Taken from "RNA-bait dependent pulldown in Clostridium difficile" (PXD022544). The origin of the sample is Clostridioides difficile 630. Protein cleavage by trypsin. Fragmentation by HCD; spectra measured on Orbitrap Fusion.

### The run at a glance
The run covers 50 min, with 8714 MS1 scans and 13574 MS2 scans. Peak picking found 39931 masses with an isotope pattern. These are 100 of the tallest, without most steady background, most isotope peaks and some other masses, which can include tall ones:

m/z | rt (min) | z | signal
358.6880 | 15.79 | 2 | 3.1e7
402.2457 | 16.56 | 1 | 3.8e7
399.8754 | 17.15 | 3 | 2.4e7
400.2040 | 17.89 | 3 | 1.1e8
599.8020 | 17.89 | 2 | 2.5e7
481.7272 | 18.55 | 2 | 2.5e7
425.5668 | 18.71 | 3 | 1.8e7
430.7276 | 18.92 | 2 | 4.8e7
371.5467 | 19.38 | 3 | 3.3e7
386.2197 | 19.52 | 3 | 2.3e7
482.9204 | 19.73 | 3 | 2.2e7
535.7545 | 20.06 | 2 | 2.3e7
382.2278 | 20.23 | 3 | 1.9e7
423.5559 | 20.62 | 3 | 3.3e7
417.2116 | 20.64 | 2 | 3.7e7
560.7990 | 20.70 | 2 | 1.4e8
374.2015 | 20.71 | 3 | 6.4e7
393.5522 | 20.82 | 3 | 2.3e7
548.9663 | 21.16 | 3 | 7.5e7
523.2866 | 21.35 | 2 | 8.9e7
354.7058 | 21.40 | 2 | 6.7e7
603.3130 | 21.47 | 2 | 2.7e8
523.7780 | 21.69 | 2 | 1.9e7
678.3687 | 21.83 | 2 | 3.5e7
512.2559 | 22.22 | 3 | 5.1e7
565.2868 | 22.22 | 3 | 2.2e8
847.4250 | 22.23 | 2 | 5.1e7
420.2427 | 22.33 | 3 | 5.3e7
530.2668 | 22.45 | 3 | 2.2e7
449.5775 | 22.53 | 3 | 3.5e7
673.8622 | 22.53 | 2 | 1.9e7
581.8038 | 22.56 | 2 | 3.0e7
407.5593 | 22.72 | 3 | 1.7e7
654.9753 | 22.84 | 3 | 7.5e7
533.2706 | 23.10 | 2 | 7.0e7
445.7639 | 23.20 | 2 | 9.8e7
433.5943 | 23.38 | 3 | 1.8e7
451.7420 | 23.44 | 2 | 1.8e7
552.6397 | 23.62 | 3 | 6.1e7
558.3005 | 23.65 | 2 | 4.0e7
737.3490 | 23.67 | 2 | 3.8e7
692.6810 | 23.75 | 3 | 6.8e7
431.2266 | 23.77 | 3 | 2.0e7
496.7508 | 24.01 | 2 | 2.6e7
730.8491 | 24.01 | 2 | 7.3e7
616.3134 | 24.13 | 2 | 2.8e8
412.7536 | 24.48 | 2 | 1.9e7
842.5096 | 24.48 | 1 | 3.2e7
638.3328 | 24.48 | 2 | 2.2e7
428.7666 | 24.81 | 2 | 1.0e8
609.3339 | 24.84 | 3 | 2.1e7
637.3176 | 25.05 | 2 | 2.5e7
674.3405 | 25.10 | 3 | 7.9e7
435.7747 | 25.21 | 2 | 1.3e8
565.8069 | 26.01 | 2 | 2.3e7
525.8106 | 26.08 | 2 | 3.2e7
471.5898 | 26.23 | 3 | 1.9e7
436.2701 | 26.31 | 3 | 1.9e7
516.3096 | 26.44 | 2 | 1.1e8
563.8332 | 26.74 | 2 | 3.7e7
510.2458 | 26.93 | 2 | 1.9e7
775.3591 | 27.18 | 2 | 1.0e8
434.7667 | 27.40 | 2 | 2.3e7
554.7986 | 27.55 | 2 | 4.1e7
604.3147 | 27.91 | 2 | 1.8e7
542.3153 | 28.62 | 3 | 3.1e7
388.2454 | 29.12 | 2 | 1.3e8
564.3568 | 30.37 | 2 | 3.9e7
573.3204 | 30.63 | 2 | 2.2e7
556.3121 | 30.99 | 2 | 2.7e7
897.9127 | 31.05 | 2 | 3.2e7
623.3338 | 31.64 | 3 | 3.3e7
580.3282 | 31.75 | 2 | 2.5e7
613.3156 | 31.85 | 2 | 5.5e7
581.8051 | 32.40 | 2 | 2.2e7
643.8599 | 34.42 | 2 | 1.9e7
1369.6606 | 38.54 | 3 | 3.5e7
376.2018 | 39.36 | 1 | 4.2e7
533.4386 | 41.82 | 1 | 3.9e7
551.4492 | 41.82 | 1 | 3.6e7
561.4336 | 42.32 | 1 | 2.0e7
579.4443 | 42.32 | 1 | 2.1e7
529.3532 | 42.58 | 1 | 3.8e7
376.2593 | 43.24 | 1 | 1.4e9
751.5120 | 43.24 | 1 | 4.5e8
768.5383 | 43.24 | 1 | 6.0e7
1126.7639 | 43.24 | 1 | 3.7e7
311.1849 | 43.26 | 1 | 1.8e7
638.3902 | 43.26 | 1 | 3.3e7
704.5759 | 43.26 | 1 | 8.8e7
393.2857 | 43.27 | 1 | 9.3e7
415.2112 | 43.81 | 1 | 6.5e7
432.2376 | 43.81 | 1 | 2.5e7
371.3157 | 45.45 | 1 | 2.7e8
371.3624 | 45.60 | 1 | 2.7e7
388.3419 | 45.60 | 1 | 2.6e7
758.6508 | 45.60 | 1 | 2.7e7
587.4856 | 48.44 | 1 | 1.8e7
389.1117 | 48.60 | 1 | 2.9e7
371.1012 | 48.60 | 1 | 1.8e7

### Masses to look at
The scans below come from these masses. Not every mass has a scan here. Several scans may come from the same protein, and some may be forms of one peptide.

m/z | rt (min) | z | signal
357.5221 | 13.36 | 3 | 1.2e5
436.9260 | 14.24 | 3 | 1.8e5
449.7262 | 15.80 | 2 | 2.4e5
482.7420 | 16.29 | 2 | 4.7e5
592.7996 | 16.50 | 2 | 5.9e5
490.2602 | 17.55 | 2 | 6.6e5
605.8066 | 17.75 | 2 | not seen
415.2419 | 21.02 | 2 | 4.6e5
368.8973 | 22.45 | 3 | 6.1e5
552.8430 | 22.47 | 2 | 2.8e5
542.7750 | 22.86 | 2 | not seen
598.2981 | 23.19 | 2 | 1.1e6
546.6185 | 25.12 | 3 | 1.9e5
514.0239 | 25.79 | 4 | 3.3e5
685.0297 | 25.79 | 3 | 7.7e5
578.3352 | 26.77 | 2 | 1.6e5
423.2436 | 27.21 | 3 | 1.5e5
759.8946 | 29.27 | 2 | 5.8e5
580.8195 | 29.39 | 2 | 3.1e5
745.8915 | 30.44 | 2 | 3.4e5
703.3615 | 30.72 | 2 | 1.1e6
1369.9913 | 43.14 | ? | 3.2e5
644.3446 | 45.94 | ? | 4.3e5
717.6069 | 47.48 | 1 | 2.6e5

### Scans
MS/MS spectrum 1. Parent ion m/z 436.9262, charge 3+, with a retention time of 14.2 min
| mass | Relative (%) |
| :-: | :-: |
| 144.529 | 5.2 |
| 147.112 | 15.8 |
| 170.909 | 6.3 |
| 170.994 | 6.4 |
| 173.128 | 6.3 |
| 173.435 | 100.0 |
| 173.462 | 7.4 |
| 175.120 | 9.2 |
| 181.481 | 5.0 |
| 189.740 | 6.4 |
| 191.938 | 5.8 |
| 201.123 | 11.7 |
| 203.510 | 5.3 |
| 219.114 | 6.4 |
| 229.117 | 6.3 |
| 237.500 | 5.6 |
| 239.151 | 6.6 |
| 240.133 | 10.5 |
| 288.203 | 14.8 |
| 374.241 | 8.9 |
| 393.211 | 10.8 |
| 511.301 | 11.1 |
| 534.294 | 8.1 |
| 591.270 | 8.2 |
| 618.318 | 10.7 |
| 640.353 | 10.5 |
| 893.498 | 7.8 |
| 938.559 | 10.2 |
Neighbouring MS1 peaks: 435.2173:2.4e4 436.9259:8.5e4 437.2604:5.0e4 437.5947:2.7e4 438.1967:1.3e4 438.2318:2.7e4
Plausible peptides:
* IKEVAKEHNIK (prob. 0.99)
From: tRNA(Ile)-lysidine/2-thiocytidine synthase N-terminal domain-containing protein (CD630_17790, Q186Y8)
Fragment matches:
  147.112 y1
  374.241 y3
  511.301 y4
  534.294 y9²⁺
  640.353 y5
  938.559 y8

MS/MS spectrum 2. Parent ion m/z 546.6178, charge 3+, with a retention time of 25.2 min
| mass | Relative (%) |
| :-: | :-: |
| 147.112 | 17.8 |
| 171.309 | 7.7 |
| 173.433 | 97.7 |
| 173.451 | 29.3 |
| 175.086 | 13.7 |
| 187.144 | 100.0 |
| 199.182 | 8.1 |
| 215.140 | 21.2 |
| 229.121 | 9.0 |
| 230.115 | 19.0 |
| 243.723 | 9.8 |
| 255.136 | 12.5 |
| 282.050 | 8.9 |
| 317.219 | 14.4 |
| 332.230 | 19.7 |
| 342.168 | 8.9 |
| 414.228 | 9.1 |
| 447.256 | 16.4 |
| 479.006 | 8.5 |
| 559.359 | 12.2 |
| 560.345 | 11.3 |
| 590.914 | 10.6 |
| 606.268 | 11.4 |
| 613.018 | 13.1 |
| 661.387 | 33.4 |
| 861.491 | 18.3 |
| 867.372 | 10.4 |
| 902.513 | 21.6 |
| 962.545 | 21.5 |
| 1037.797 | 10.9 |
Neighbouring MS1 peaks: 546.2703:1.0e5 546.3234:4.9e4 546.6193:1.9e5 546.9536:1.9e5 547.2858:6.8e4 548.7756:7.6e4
Plausible peptides: not identified

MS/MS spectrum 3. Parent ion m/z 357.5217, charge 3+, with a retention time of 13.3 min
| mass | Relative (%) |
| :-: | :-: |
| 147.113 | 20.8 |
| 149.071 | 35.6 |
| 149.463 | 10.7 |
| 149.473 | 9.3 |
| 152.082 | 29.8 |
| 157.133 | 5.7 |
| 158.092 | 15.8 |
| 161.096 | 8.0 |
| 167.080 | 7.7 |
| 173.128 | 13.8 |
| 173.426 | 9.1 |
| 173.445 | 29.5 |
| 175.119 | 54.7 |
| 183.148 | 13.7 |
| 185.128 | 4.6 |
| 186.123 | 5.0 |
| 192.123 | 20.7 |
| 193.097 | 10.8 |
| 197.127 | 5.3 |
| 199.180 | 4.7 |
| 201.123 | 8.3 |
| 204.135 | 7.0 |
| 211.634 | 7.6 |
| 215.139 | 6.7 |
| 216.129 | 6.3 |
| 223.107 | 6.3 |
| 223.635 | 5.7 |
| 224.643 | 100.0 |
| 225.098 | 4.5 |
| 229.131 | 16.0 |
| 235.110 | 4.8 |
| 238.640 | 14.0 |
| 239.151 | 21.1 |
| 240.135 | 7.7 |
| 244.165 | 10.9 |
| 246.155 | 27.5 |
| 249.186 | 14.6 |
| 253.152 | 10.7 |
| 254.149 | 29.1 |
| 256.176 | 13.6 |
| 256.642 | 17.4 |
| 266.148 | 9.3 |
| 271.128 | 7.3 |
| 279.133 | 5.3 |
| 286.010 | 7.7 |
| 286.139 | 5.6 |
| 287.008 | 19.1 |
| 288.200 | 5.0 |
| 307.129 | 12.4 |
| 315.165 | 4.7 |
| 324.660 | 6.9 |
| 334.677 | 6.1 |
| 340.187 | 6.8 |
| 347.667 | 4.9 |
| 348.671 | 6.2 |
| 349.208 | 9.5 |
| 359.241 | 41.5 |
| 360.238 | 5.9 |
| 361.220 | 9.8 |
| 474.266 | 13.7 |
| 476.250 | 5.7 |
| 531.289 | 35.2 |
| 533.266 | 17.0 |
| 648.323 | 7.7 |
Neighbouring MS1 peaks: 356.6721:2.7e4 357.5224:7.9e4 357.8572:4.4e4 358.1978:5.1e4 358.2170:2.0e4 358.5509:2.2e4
Plausible peptides:
* VRM[Oxidation]HGDIAR (prob. 0.99)
From: tRNA(Ile)-lysidine/2-thiocytidine synthase N-terminal domain-containing protein (CD630_17790, Q186Y8)
Fragment matches:
  158.092 y1-NH3
  175.119 y1
  229.131 y2-NH3
  239.151 b2-NH3
  246.155 y2
  256.176 b2
  266.148 y5²⁺
  286.139 GDI internal
  334.677 y6²⁺
  359.241 y3
  474.266 y4
  531.289 y5
  648.323 b6-CH4SO

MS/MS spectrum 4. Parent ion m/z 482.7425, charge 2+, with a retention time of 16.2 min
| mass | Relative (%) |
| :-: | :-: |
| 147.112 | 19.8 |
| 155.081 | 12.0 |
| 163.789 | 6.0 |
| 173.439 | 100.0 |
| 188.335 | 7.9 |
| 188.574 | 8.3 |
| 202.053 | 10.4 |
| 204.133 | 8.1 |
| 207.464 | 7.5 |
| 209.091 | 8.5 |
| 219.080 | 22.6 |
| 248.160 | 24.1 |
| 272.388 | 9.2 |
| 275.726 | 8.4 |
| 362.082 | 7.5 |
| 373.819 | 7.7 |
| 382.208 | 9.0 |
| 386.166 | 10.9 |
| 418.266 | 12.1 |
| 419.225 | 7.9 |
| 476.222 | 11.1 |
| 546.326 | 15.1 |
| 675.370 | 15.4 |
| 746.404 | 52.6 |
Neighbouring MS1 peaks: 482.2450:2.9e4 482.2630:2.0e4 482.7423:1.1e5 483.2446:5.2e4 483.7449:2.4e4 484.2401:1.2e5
Plausible peptides:
* AM[Oxidation]AEQGITK (prob. 0.99)
From: GTP 3',8-cyclase (moaA, Q186S0)
Fragment matches:
  147.112 y1
  155.081 b2-CH4SO
  219.080 b2
  248.160 y2
  386.166 AEQG internal
  418.266 y4
  546.326 y5
  675.370 y6
  746.404 y7

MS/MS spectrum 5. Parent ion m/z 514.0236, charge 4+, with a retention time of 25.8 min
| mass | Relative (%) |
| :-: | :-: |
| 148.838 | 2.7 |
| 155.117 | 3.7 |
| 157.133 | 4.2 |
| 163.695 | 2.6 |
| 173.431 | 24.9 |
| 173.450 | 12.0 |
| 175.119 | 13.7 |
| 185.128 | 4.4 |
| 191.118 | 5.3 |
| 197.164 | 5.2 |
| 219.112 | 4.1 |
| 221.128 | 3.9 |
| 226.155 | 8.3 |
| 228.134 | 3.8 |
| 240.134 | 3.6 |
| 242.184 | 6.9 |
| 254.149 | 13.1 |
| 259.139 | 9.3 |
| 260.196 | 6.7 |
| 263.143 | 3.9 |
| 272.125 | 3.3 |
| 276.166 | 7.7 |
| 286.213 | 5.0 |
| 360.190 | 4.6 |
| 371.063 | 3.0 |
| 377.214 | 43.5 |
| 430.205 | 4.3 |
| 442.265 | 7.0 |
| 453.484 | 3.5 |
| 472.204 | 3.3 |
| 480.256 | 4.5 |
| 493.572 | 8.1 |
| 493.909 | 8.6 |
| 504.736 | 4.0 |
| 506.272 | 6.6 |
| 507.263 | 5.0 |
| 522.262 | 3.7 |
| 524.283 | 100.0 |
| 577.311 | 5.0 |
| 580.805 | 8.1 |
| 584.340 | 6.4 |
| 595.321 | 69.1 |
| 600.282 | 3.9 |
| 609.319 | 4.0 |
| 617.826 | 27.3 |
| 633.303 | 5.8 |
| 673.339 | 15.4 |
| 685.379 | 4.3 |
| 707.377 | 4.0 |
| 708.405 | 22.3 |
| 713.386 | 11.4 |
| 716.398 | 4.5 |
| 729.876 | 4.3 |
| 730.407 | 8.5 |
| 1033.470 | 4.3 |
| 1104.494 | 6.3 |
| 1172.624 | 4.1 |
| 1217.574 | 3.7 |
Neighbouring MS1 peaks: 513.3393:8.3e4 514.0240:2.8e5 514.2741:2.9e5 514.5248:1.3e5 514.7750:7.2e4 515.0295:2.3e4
Plausible peptides:
* KIAEAAEKFGNGQLAFTTR at M+1 (prob. 0.90)
From: Nitrite and sulfite reductase subunit (CD630_17960, Q187A4)
Fragment matches:
  157.133 IA-CO internal
  175.119 y1
  185.128 IA internal
  191.118 AF-CO internal
  219.112 AF internal
  242.184 b2
  259.139 y2-NH3
  272.125 AEA internal
  276.166 y2
  360.190 y3-NH3
  377.214 y3
  442.265 b4
  453.484 y17⁴⁺
  506.272 y4-H2O
  507.263 y4-NH3
  524.283 y4
  577.311 y5-H2O
  584.340 b6
  595.321 y5
  708.405 y6
  713.386 b7

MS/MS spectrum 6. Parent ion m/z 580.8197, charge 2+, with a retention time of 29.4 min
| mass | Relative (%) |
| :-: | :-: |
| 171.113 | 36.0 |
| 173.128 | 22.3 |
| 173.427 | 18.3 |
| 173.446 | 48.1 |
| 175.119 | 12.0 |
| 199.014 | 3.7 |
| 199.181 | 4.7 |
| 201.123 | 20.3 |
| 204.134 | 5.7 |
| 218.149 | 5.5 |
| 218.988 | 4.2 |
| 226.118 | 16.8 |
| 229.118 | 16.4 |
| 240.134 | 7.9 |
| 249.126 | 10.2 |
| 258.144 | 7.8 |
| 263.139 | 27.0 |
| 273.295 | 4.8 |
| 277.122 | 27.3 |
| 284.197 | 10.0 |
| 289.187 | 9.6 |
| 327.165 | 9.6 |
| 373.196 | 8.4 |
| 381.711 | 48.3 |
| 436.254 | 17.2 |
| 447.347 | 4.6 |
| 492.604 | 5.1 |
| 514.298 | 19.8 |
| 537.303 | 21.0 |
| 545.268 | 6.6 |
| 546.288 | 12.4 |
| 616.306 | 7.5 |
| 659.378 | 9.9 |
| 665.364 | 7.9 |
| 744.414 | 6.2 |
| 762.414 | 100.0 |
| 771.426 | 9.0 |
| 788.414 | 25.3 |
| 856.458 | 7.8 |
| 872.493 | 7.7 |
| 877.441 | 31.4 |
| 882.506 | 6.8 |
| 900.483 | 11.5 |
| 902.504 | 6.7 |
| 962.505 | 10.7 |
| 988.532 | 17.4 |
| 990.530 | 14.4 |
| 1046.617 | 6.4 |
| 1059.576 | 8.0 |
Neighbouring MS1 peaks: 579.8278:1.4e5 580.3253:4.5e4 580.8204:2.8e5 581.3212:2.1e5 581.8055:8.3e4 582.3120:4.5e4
Plausible peptides:
* GLIDPQTFAAK (prob. 0.99)
From: Methyltransferase (CD630_19630, Q187S5)
Fragment matches:
  171.113 b2
  201.123 y2-NH3
  218.149 y2
  226.118 PQ internal
  229.118 ID internal
  284.197 b3
  289.187 y3
  327.165 PQT internal
  373.196 y7-NH3²⁺
  381.711 y7²⁺
  436.254 y4
  537.303 y5
  545.268 PQTFA internal
  616.306 PQTFAA internal
  665.364 y6
  762.414 y7
  877.441 y8
  990.530 y9

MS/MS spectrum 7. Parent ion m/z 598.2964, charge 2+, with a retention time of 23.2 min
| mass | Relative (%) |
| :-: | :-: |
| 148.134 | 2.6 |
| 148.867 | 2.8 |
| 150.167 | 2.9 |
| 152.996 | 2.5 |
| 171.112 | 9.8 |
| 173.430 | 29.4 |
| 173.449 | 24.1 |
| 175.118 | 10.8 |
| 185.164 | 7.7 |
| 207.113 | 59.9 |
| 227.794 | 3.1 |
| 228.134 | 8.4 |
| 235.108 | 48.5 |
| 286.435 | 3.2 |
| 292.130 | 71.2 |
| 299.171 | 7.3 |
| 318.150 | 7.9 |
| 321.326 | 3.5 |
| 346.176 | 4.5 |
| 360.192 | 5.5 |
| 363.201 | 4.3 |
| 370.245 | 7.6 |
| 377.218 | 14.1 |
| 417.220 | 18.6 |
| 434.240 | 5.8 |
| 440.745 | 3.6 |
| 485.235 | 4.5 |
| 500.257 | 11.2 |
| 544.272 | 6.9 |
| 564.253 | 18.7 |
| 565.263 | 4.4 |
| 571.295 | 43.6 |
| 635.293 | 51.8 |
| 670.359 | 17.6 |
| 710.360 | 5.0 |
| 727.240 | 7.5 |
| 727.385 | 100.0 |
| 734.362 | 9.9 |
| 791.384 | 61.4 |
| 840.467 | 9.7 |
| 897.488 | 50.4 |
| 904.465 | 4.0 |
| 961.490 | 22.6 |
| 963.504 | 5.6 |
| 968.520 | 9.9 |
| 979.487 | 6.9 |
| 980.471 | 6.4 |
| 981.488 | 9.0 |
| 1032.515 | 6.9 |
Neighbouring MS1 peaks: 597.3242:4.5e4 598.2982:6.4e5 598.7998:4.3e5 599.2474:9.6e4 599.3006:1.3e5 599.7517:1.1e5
Plausible peptides:
* YAGLGVAM[Oxidation]GNAR (prob. 0.99)
From: Hydrolase, HAD superfamily, subfamily IIB (CD630_23590, Q185N0)
Fragment matches:
  171.112 GL internal
  175.118 y1
  207.113 a2
  228.134 GLG internal
  235.108 b2
  292.130 b3
  299.171 AGLG internal
  318.150 y6²⁺
  417.220 y4
  500.257 y5-CH4SO
  564.253 y5
  571.295 y6-CH4SO
  635.293 y6
  670.359 y7-CH4SO
  727.385 y8-CH4SO
  734.362 y7
  791.384 y8
  840.467 y9-CH4SO
  897.488 y10-CH4SO
  904.465 y9
  961.490 y10
  1032.515 y11

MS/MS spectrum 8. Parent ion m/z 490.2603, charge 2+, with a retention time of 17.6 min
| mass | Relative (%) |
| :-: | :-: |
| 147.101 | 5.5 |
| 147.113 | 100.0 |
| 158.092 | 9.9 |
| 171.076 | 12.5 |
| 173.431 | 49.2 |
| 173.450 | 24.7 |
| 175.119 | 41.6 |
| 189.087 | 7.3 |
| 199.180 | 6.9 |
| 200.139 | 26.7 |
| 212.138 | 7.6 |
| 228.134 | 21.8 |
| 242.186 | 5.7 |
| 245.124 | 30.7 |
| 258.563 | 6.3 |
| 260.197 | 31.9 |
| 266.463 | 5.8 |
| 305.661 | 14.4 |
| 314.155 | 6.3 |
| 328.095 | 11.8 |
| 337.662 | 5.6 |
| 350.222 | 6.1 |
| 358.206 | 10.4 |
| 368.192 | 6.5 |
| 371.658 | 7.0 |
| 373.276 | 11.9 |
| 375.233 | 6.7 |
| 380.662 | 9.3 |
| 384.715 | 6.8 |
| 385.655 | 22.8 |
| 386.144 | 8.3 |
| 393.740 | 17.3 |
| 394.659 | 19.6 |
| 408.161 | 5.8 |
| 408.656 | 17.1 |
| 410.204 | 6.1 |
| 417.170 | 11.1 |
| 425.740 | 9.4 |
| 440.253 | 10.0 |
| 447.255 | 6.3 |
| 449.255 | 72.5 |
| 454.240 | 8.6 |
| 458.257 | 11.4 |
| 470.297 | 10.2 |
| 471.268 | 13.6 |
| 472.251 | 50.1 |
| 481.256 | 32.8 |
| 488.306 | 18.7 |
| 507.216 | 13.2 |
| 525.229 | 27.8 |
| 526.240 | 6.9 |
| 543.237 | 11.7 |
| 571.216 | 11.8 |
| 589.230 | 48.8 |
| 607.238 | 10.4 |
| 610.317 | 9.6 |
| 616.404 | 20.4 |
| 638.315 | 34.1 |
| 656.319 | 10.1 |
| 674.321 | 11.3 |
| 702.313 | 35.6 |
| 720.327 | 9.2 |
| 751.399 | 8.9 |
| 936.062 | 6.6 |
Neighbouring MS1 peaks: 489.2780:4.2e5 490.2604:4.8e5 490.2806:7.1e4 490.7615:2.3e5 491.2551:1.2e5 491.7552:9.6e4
Plausible peptides:
* ESM[Oxidation]KDIIK (prob. 0.95)
From: GTP 3',8-cyclase (moaA, Q186S0)
Fragment matches:
  147.113 y1
  189.087 a2
  242.186 y2-H2O
  260.197 y2
  373.276 y3
  393.740 y7-CH4SO²⁺
  425.740 y7²⁺
  458.257 precursor-CH4SO²⁺
  470.297 y4-H2O
  481.256 precursor-H2O²⁺
  488.306 y4
  543.237 b5-CH4SO
  589.230 b5-H2O
  607.238 b5
  616.404 y5
  702.313 b6-H2O
  720.327 b6

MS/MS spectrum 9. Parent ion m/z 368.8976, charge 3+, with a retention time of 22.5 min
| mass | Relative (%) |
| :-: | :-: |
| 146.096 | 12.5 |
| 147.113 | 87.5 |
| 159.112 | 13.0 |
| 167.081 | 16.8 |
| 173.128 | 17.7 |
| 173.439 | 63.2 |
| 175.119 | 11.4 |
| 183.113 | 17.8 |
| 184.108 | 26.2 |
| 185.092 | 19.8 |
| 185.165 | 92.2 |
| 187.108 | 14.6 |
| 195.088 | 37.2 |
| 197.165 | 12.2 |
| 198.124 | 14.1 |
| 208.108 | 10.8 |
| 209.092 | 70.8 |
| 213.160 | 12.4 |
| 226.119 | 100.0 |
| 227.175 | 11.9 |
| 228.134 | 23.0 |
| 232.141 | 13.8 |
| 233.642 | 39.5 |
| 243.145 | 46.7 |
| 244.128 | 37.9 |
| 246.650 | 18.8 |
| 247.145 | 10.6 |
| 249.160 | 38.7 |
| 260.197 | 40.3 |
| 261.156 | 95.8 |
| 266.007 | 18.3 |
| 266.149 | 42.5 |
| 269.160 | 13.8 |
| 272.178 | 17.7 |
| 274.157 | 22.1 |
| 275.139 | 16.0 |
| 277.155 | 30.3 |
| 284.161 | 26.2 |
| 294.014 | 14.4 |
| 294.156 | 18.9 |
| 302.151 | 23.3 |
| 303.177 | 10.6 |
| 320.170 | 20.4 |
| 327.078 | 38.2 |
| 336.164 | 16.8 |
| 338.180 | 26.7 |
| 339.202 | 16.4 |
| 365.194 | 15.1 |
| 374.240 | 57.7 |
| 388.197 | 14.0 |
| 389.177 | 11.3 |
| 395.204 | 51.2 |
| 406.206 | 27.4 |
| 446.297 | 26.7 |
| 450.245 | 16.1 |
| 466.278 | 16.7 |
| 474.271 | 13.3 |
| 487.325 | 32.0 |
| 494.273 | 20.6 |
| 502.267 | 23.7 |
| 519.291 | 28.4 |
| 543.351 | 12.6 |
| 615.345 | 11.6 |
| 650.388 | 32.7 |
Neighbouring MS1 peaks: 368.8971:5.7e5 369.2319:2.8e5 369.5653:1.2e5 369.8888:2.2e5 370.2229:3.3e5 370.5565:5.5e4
Plausible peptides:
* VINKYILNK (prob. 0.99)
From: Hydrolase, HAD superfamily, subfamily IIB (CD630_23590, Q185N0)
Fragment matches:
  147.113 y1
  185.165 a2
  213.160 b2
  243.145 y2-H2O
  244.128 y2-NH3
  261.156 y2
  374.240 y3
  406.206 NKY internal
  487.325 y4
  519.291 INKY internal
  650.388 y5

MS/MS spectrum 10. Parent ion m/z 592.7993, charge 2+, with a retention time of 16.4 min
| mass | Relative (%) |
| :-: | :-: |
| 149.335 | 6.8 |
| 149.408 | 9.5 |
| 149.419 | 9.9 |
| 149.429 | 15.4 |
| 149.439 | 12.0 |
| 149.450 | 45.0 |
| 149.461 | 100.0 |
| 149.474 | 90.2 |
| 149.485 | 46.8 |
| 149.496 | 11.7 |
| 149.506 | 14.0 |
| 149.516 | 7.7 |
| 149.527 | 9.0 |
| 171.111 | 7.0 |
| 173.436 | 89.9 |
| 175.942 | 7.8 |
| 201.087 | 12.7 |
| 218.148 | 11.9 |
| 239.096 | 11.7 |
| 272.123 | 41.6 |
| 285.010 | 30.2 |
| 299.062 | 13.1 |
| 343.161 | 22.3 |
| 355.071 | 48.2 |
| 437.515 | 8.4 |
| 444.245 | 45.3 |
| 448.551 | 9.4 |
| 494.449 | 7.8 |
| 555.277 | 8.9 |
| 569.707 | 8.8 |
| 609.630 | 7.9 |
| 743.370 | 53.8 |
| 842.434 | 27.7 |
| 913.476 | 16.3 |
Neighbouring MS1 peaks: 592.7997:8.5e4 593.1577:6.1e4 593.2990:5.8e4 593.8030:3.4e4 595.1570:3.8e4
Plausible peptides:
* AAEAVGNQPEAK (prob. 0.90)
From: ATP synthase subunit c (atpE, Q180X0)
Fragment matches:
  218.148 y2
  272.123 b3
  343.161 b4
  444.245 y4
  555.277 y5-NH3
  743.370 y7
  842.434 y8
  913.476 y9

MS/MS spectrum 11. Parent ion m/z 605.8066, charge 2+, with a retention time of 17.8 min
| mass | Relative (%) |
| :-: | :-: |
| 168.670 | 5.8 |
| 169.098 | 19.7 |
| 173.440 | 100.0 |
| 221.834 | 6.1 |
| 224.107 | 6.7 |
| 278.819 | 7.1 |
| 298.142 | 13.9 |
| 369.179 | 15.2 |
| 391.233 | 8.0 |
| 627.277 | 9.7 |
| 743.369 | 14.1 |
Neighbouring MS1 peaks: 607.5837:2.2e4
Plausible peptides:
* [Delta:H(2)C(2)]-AAEAVGNQPEAK (prob. 0.40)
From: ATP synthase subunit c (atpE, Q180X0), if the peptide is right
Fragment matches:
  169.098 b2
  298.142 b3
  369.179 b4
  743.369 y7

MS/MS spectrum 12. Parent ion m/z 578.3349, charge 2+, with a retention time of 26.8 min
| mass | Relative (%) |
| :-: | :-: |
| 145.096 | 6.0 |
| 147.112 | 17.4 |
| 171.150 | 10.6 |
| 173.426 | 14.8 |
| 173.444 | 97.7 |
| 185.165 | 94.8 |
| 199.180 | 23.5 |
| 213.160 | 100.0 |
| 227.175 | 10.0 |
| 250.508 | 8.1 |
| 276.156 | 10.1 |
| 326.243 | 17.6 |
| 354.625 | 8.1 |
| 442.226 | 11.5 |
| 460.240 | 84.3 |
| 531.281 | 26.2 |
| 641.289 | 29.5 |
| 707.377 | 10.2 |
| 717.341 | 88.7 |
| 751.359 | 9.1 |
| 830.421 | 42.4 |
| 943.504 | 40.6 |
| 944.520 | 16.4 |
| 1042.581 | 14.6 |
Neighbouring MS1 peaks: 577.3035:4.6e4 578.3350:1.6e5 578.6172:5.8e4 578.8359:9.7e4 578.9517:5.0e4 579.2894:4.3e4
Plausible peptides:
* IVIIGEAPSEK (prob. 0.99)
From: MBL fold metallo-hydrolase (CD630_33480, Q180J3)
Fragment matches:
  147.112 y1
  185.165 a2
  199.180 II-CO internal
  213.160 b2
  227.175 II internal
  276.156 y2
  326.243 b3
  442.226 y4-H2O
  460.240 y4
  531.281 y5
  717.341 y7
  830.421 y8
  943.504 y9
  1042.581 y10

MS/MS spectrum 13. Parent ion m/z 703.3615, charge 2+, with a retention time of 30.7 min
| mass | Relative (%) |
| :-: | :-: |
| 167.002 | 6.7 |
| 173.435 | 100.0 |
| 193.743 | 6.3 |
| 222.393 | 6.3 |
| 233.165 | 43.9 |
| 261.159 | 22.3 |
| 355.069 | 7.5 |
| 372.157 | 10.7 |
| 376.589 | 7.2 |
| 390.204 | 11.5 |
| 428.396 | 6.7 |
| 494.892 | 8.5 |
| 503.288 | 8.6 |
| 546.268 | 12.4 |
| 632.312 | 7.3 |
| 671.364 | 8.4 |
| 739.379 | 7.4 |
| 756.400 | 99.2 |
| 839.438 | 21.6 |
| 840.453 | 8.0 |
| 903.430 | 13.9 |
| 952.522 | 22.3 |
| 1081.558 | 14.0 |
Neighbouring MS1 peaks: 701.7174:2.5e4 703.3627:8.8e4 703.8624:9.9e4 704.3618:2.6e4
Plausible peptides:
* FIELM[Oxidation]PLGEANR (prob. 0.90)
From: GTP 3',8-cyclase (moaA, Q186S0)
Fragment matches:
  233.165 a2
  261.159 b2
  390.204 b3
  503.288 b4
  546.268 y5
  632.312 b5-H2O
  671.364 precursor-CH4SO²⁺
  739.379 y7-NH3
  756.400 y7
  839.438 y8-CH4SO
  903.430 y8
  952.522 y9-CH4SO
  1081.558 y10-CH4SO

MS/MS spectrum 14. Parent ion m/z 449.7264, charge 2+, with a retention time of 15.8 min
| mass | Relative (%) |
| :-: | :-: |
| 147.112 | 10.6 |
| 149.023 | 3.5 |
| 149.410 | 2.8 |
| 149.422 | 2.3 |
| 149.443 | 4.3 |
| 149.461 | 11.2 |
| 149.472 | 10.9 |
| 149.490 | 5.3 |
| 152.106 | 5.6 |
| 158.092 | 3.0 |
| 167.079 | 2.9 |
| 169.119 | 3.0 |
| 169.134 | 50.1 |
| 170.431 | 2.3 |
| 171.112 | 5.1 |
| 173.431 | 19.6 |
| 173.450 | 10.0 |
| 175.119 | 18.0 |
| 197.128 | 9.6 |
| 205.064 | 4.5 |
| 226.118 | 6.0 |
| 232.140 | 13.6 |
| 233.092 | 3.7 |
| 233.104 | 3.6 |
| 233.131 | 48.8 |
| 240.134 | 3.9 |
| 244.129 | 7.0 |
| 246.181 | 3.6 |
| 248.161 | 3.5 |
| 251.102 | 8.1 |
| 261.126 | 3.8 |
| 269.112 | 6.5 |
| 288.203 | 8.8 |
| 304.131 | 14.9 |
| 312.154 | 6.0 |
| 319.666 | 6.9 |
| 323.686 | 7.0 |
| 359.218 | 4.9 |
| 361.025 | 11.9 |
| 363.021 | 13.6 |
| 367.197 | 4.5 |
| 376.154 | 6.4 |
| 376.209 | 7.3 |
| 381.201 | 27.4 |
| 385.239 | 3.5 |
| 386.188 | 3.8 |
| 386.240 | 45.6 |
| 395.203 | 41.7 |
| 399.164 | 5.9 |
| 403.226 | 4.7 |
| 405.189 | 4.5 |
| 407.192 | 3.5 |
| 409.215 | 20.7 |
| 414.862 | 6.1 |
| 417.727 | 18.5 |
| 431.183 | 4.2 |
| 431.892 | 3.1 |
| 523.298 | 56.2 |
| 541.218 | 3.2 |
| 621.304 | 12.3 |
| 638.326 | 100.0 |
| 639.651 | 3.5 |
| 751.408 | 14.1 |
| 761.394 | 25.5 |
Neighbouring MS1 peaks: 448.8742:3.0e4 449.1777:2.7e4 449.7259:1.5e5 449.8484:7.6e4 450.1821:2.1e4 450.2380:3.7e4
Plausible peptides:
* M[Oxidation]IDKYGR (prob. 0.99)
From: GTP 3',8-cyclase (moaA, Q186S0)
Fragment matches:
  158.092 y1-NH3
  175.119 y1
  197.128 b2-CH4SO
  232.140 y2
  233.131 a2
  244.129 DK internal
  261.126 b2
  312.154 b3-CH4SO
  319.666 y5²⁺
  376.154 b3
  376.209 y6²⁺
  395.203 y3
  407.192 DKY internal
  417.727 precursor-CH4SO²⁺
  523.298 y4
  621.304 y5-NH3
  638.326 y5
  751.408 y6

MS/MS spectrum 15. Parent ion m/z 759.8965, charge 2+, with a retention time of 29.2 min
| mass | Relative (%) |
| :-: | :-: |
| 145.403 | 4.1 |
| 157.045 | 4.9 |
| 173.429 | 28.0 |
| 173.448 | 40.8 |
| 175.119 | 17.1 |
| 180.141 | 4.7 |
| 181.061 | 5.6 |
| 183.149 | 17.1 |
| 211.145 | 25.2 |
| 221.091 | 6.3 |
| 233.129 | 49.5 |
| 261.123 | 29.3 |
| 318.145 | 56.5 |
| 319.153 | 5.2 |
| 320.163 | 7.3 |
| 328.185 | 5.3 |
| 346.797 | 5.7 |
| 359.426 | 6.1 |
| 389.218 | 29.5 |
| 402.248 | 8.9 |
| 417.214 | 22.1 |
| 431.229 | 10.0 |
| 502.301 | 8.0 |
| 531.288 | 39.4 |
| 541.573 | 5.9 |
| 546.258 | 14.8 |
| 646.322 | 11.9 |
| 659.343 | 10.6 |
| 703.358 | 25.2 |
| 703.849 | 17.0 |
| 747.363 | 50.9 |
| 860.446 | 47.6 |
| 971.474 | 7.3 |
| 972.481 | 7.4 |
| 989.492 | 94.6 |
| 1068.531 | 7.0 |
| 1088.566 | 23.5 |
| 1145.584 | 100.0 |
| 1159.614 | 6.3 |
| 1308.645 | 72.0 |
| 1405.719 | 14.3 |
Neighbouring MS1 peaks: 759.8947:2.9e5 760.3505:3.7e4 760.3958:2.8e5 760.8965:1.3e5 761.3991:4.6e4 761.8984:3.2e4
Plausible peptides:
* IPYGVEITDENLR (prob. 0.99)
From: tRNA(Ile)-lysidine/2-thiocytidine synthase N-terminal domain-containing protein (CD630_17790, Q186Y8)
Fragment matches:
  175.119 y1
  183.149 a2
  211.145 b2
  221.091 YG internal
  233.129 PY-CO internal
  261.123 PY internal
  318.145 PYG internal
  320.163 YGV internal
  402.248 y3
  417.214 PYGV internal
  431.229 b4
  531.288 y4
  546.258 PYGVE internal
  646.322 y5
  659.343 b6
  703.358 y12²⁺
  747.363 y6
  860.446 y7
  971.474 y8-H2O
  972.481 y8-NH3
  989.492 y8
  1088.566 y9
  1145.584 y10
  1308.645 y11
  1405.719 y12

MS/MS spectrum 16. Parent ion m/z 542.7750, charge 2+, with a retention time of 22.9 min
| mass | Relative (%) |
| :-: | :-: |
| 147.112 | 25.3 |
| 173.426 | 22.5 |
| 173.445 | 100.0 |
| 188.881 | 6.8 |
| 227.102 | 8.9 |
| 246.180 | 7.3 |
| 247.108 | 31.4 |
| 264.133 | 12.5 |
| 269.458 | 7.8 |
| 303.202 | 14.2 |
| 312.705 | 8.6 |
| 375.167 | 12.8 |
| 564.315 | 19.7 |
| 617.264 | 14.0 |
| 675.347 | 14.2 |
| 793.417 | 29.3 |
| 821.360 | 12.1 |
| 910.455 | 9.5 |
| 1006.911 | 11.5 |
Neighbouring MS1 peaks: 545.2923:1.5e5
Plausible peptides:
* QYTQNFGVK (prob. 0.95)
From: tRNA(Ile)-lysidine/2-thiocytidine synthase N-terminal domain-containing protein (CD630_17790, Q186Y8)
Fragment matches:
  147.112 y1
  246.180 y2
  264.133 a2
  303.202 y3
  375.167 b3-H2O
  564.315 y5
  617.264 b5-H2O
  675.347 y6-NH3
  793.417 y7
  821.360 b7-H2O

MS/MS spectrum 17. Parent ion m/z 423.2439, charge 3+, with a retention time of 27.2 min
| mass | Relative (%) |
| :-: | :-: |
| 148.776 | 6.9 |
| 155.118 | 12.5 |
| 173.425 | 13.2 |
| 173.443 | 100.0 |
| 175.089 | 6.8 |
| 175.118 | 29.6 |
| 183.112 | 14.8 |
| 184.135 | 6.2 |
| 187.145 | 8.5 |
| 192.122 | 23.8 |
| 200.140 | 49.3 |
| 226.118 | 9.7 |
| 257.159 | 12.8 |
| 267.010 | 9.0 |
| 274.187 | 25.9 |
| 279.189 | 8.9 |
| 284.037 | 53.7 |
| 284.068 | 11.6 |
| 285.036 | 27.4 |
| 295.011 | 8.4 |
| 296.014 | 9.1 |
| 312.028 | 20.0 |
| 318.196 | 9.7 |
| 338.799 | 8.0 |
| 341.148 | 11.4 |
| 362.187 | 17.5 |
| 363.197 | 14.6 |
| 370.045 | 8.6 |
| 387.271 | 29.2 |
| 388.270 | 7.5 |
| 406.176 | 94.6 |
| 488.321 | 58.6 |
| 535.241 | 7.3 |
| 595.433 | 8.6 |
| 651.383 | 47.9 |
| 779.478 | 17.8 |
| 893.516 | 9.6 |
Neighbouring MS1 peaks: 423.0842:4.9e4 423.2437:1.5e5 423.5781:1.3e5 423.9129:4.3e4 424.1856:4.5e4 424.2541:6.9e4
Plausible peptides:
* NLFNKYTIVR (prob. 0.99)
From: Hydrolase, HAD superfamily, subfamily IIB (CD630_23590, Q185N0)
Fragment matches:
  175.118 y1
  200.140 a2
  257.159 y2-NH3
  274.187 y2
  387.271 y3
  488.321 y4
  651.383 y5
  779.478 y6
  893.516 y7

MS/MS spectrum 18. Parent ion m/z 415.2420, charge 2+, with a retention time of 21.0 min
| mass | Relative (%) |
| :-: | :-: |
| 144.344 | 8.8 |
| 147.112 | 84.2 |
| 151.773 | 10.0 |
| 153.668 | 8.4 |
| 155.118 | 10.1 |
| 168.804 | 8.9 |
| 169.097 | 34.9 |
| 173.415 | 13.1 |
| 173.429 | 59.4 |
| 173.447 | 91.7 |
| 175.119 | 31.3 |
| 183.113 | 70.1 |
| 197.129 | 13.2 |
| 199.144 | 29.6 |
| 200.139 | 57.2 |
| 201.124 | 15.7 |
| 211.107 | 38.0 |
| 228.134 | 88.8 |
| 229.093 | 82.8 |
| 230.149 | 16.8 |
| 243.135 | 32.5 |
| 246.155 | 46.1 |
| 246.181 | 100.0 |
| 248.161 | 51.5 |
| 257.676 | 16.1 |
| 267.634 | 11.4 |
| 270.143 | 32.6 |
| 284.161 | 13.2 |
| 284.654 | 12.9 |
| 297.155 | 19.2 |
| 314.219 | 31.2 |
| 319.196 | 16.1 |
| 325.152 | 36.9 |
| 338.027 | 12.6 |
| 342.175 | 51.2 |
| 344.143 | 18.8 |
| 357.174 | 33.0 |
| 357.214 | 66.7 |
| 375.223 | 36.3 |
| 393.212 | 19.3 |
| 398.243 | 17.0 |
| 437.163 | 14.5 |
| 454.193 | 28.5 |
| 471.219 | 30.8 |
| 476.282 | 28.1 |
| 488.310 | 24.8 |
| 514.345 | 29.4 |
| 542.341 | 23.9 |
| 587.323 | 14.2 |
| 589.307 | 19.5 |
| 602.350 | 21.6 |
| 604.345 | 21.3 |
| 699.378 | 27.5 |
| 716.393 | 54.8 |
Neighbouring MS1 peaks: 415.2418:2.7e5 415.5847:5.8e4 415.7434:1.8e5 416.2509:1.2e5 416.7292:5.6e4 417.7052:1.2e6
Plausible peptides:
* LNNIEVK (prob. 0.95)
From: Hydrolase, HAD superfamily, subfamily IIB (CD630_23590, Q185N0)
Fragment matches:
  147.112 y1
  200.139 a2
  211.107 b2-NH3
  228.134 b2
  246.181 y2
  325.152 b3-NH3
  342.175 b3
  357.174 NIE internal
  357.214 y3-H2O
  375.223 y3
  471.219 NNIE internal
  488.310 y4
  602.350 y5
  716.393 y6

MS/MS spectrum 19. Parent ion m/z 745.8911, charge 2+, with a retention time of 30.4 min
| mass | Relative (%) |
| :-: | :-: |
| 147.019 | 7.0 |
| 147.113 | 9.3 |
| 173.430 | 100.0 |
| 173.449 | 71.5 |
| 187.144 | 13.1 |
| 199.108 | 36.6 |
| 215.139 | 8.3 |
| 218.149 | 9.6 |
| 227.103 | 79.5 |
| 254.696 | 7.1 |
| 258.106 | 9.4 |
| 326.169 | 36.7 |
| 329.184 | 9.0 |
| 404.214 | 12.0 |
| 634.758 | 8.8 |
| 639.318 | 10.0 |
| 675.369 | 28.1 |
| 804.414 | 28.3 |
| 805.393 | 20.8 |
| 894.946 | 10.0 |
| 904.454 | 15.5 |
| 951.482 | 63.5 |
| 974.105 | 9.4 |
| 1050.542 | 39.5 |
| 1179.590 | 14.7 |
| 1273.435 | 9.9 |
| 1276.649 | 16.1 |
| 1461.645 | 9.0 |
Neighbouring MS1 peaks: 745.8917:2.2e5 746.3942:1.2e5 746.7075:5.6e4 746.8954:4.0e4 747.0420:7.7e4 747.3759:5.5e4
Plausible peptides:
* ITPEVFESIQEAK (prob. 0.99)
From: Hydrolase, HAD superfamily, subfamily IIB (CD630_23590, Q185N0)
Fragment matches:
  147.113 y1
  187.144 a2
  215.139 b2
  218.149 y2
  326.169 PEV internal
  329.184 y3-H2O
  675.369 y6
  804.414 y7
  951.482 y8
  1050.542 y9
  1179.590 y10
  1276.649 y11

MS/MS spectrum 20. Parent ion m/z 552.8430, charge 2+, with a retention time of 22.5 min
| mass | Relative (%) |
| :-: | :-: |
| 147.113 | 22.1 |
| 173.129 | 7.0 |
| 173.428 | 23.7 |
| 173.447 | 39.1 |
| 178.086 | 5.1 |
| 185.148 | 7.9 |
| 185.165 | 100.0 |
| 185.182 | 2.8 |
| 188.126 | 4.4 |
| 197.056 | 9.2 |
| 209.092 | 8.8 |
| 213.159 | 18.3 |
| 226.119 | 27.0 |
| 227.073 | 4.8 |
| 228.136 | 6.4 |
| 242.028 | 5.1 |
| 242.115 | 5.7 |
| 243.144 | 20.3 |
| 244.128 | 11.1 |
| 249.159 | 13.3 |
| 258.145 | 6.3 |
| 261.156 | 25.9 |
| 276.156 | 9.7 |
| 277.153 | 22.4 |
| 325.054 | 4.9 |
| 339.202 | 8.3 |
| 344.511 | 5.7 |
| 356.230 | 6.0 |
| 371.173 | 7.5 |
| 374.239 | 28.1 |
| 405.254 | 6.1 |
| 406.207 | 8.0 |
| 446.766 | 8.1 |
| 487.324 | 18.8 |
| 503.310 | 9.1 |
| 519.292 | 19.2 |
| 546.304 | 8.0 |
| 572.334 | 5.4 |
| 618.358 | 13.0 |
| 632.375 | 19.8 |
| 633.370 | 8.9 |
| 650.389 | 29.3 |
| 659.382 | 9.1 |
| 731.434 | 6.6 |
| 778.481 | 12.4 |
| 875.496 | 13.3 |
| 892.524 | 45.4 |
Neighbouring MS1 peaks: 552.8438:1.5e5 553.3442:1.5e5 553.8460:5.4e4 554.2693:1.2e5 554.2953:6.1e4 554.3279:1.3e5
The same neutral mass as scan 9, at another charge and at about the same time. The peaks in common include that scan's b2, y1, y2, y3, y4 and y5.
Plausible peptides:
* VINKYILNK (prob. 0.99)
From: Hydrolase, HAD superfamily, subfamily IIB (CD630_23590, Q185N0)
Fragment matches:
  147.113 y1
  185.165 a2
  213.159 b2
  228.136 IN internal
  243.144 y2-H2O
  244.128 y2-NH3
  249.159 YI-CO internal
  261.156 y2
  277.153 YI internal
  356.230 y3-H2O
  374.239 y3
  406.207 NKY internal
  446.766 y7²⁺
  487.324 y4
  503.310 y8²⁺
  519.292 INKY internal
  618.358 b5
  650.389 y5
  778.481 y6
  875.496 y7-NH3
  892.524 y7

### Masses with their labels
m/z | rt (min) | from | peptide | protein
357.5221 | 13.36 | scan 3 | VRM[Oxidation]HGDIAR | tRNA(Ile)-lysidine/2-thiocytidine synthase N-terminal domain-containing protein (Q186Y8)
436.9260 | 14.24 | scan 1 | IKEVAKEHNIK | tRNA(Ile)-lysidine/2-thiocytidine synthase N-terminal domain-containing protein (Q186Y8)
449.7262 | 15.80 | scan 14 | M[Oxidation]IDKYGR | moaA
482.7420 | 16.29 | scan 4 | AM[Oxidation]AEQGITK | moaA
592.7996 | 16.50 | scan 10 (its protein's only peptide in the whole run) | AAEAVGNQPEAK | atpE (rests on one peptide)
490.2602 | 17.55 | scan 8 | ESM[Oxidation]KDIIK | moaA
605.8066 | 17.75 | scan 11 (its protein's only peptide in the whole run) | [Delta:H(2)C(2)]-AAEAVGNQPEAK (only a guess) | atpE, if the peptide is right (rests on one peptide)
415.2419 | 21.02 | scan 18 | LNNIEVK | Hydrolase, HAD superfamily, subfamily IIB (Q185N0)
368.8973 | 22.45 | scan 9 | VINKYILNK | Hydrolase, HAD superfamily, subfamily IIB (Q185N0)
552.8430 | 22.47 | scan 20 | VINKYILNK | Hydrolase, HAD superfamily, subfamily IIB (Q185N0)
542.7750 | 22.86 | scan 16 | QYTQNFGVK | tRNA(Ile)-lysidine/2-thiocytidine synthase N-terminal domain-containing protein (Q186Y8)
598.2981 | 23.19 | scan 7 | YAGLGVAM[Oxidation]GNAR | Hydrolase, HAD superfamily, subfamily IIB (Q185N0)
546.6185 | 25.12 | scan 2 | unassigned | -
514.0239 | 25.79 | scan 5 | KIAEAAEKFGNGQLAFTTR at M+1 | Nitrite and sulfite reductase subunit (Q187A4)
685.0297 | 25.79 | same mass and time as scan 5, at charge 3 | KIAEAAEKFGNGQLAFTTR at M+1 | Nitrite and sulfite reductase subunit (Q187A4)
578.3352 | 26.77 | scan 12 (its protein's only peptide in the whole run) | IVIIGEAPSEK | MBL fold metallo-hydrolase (Q180J3) (rests on one peptide)
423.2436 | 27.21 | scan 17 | NLFNKYTIVR | Hydrolase, HAD superfamily, subfamily IIB (Q185N0)
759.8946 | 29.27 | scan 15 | IPYGVEITDENLR | tRNA(Ile)-lysidine/2-thiocytidine synthase N-terminal domain-containing protein (Q186Y8)
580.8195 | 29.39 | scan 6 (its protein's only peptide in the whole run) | GLIDPQTFAAK | Methyltransferase (Q187S5) (rests on one peptide)
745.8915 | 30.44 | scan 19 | ITPEVFESIQEAK | Hydrolase, HAD superfamily, subfamily IIB (Q185N0)
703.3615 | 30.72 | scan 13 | FIELM[Oxidation]PLGEANR | moaA
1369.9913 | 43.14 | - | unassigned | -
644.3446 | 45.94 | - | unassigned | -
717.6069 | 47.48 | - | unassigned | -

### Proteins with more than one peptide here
- Scans 1, 3, 15 and 16: 4 peptides of tRNA(Ile)-lysidine/2-thiocytidine synthase N-terminal domain-containing protein (CD630_17790, Q186Y8). These scans cover residues 65-73, 106-116, 180-192 and 211-219 of its 267 residues.
- Scans 4, 8, 13 and 14: 4 peptides of GTP 3',8-cyclase (moaA, Q186S0). These scans cover residues 1-7, 54-62, 185-196 and 287-294 of its 319 residues.
- Scans 7, 9, 17, 18, 19 and 20: 5 peptides of Hydrolase, HAD superfamily, subfamily IIB (CD630_23590, Q185N0). These scans cover residues 20-32, 132-138, 173-182, 230-241 and 263-271 of its 273 residues.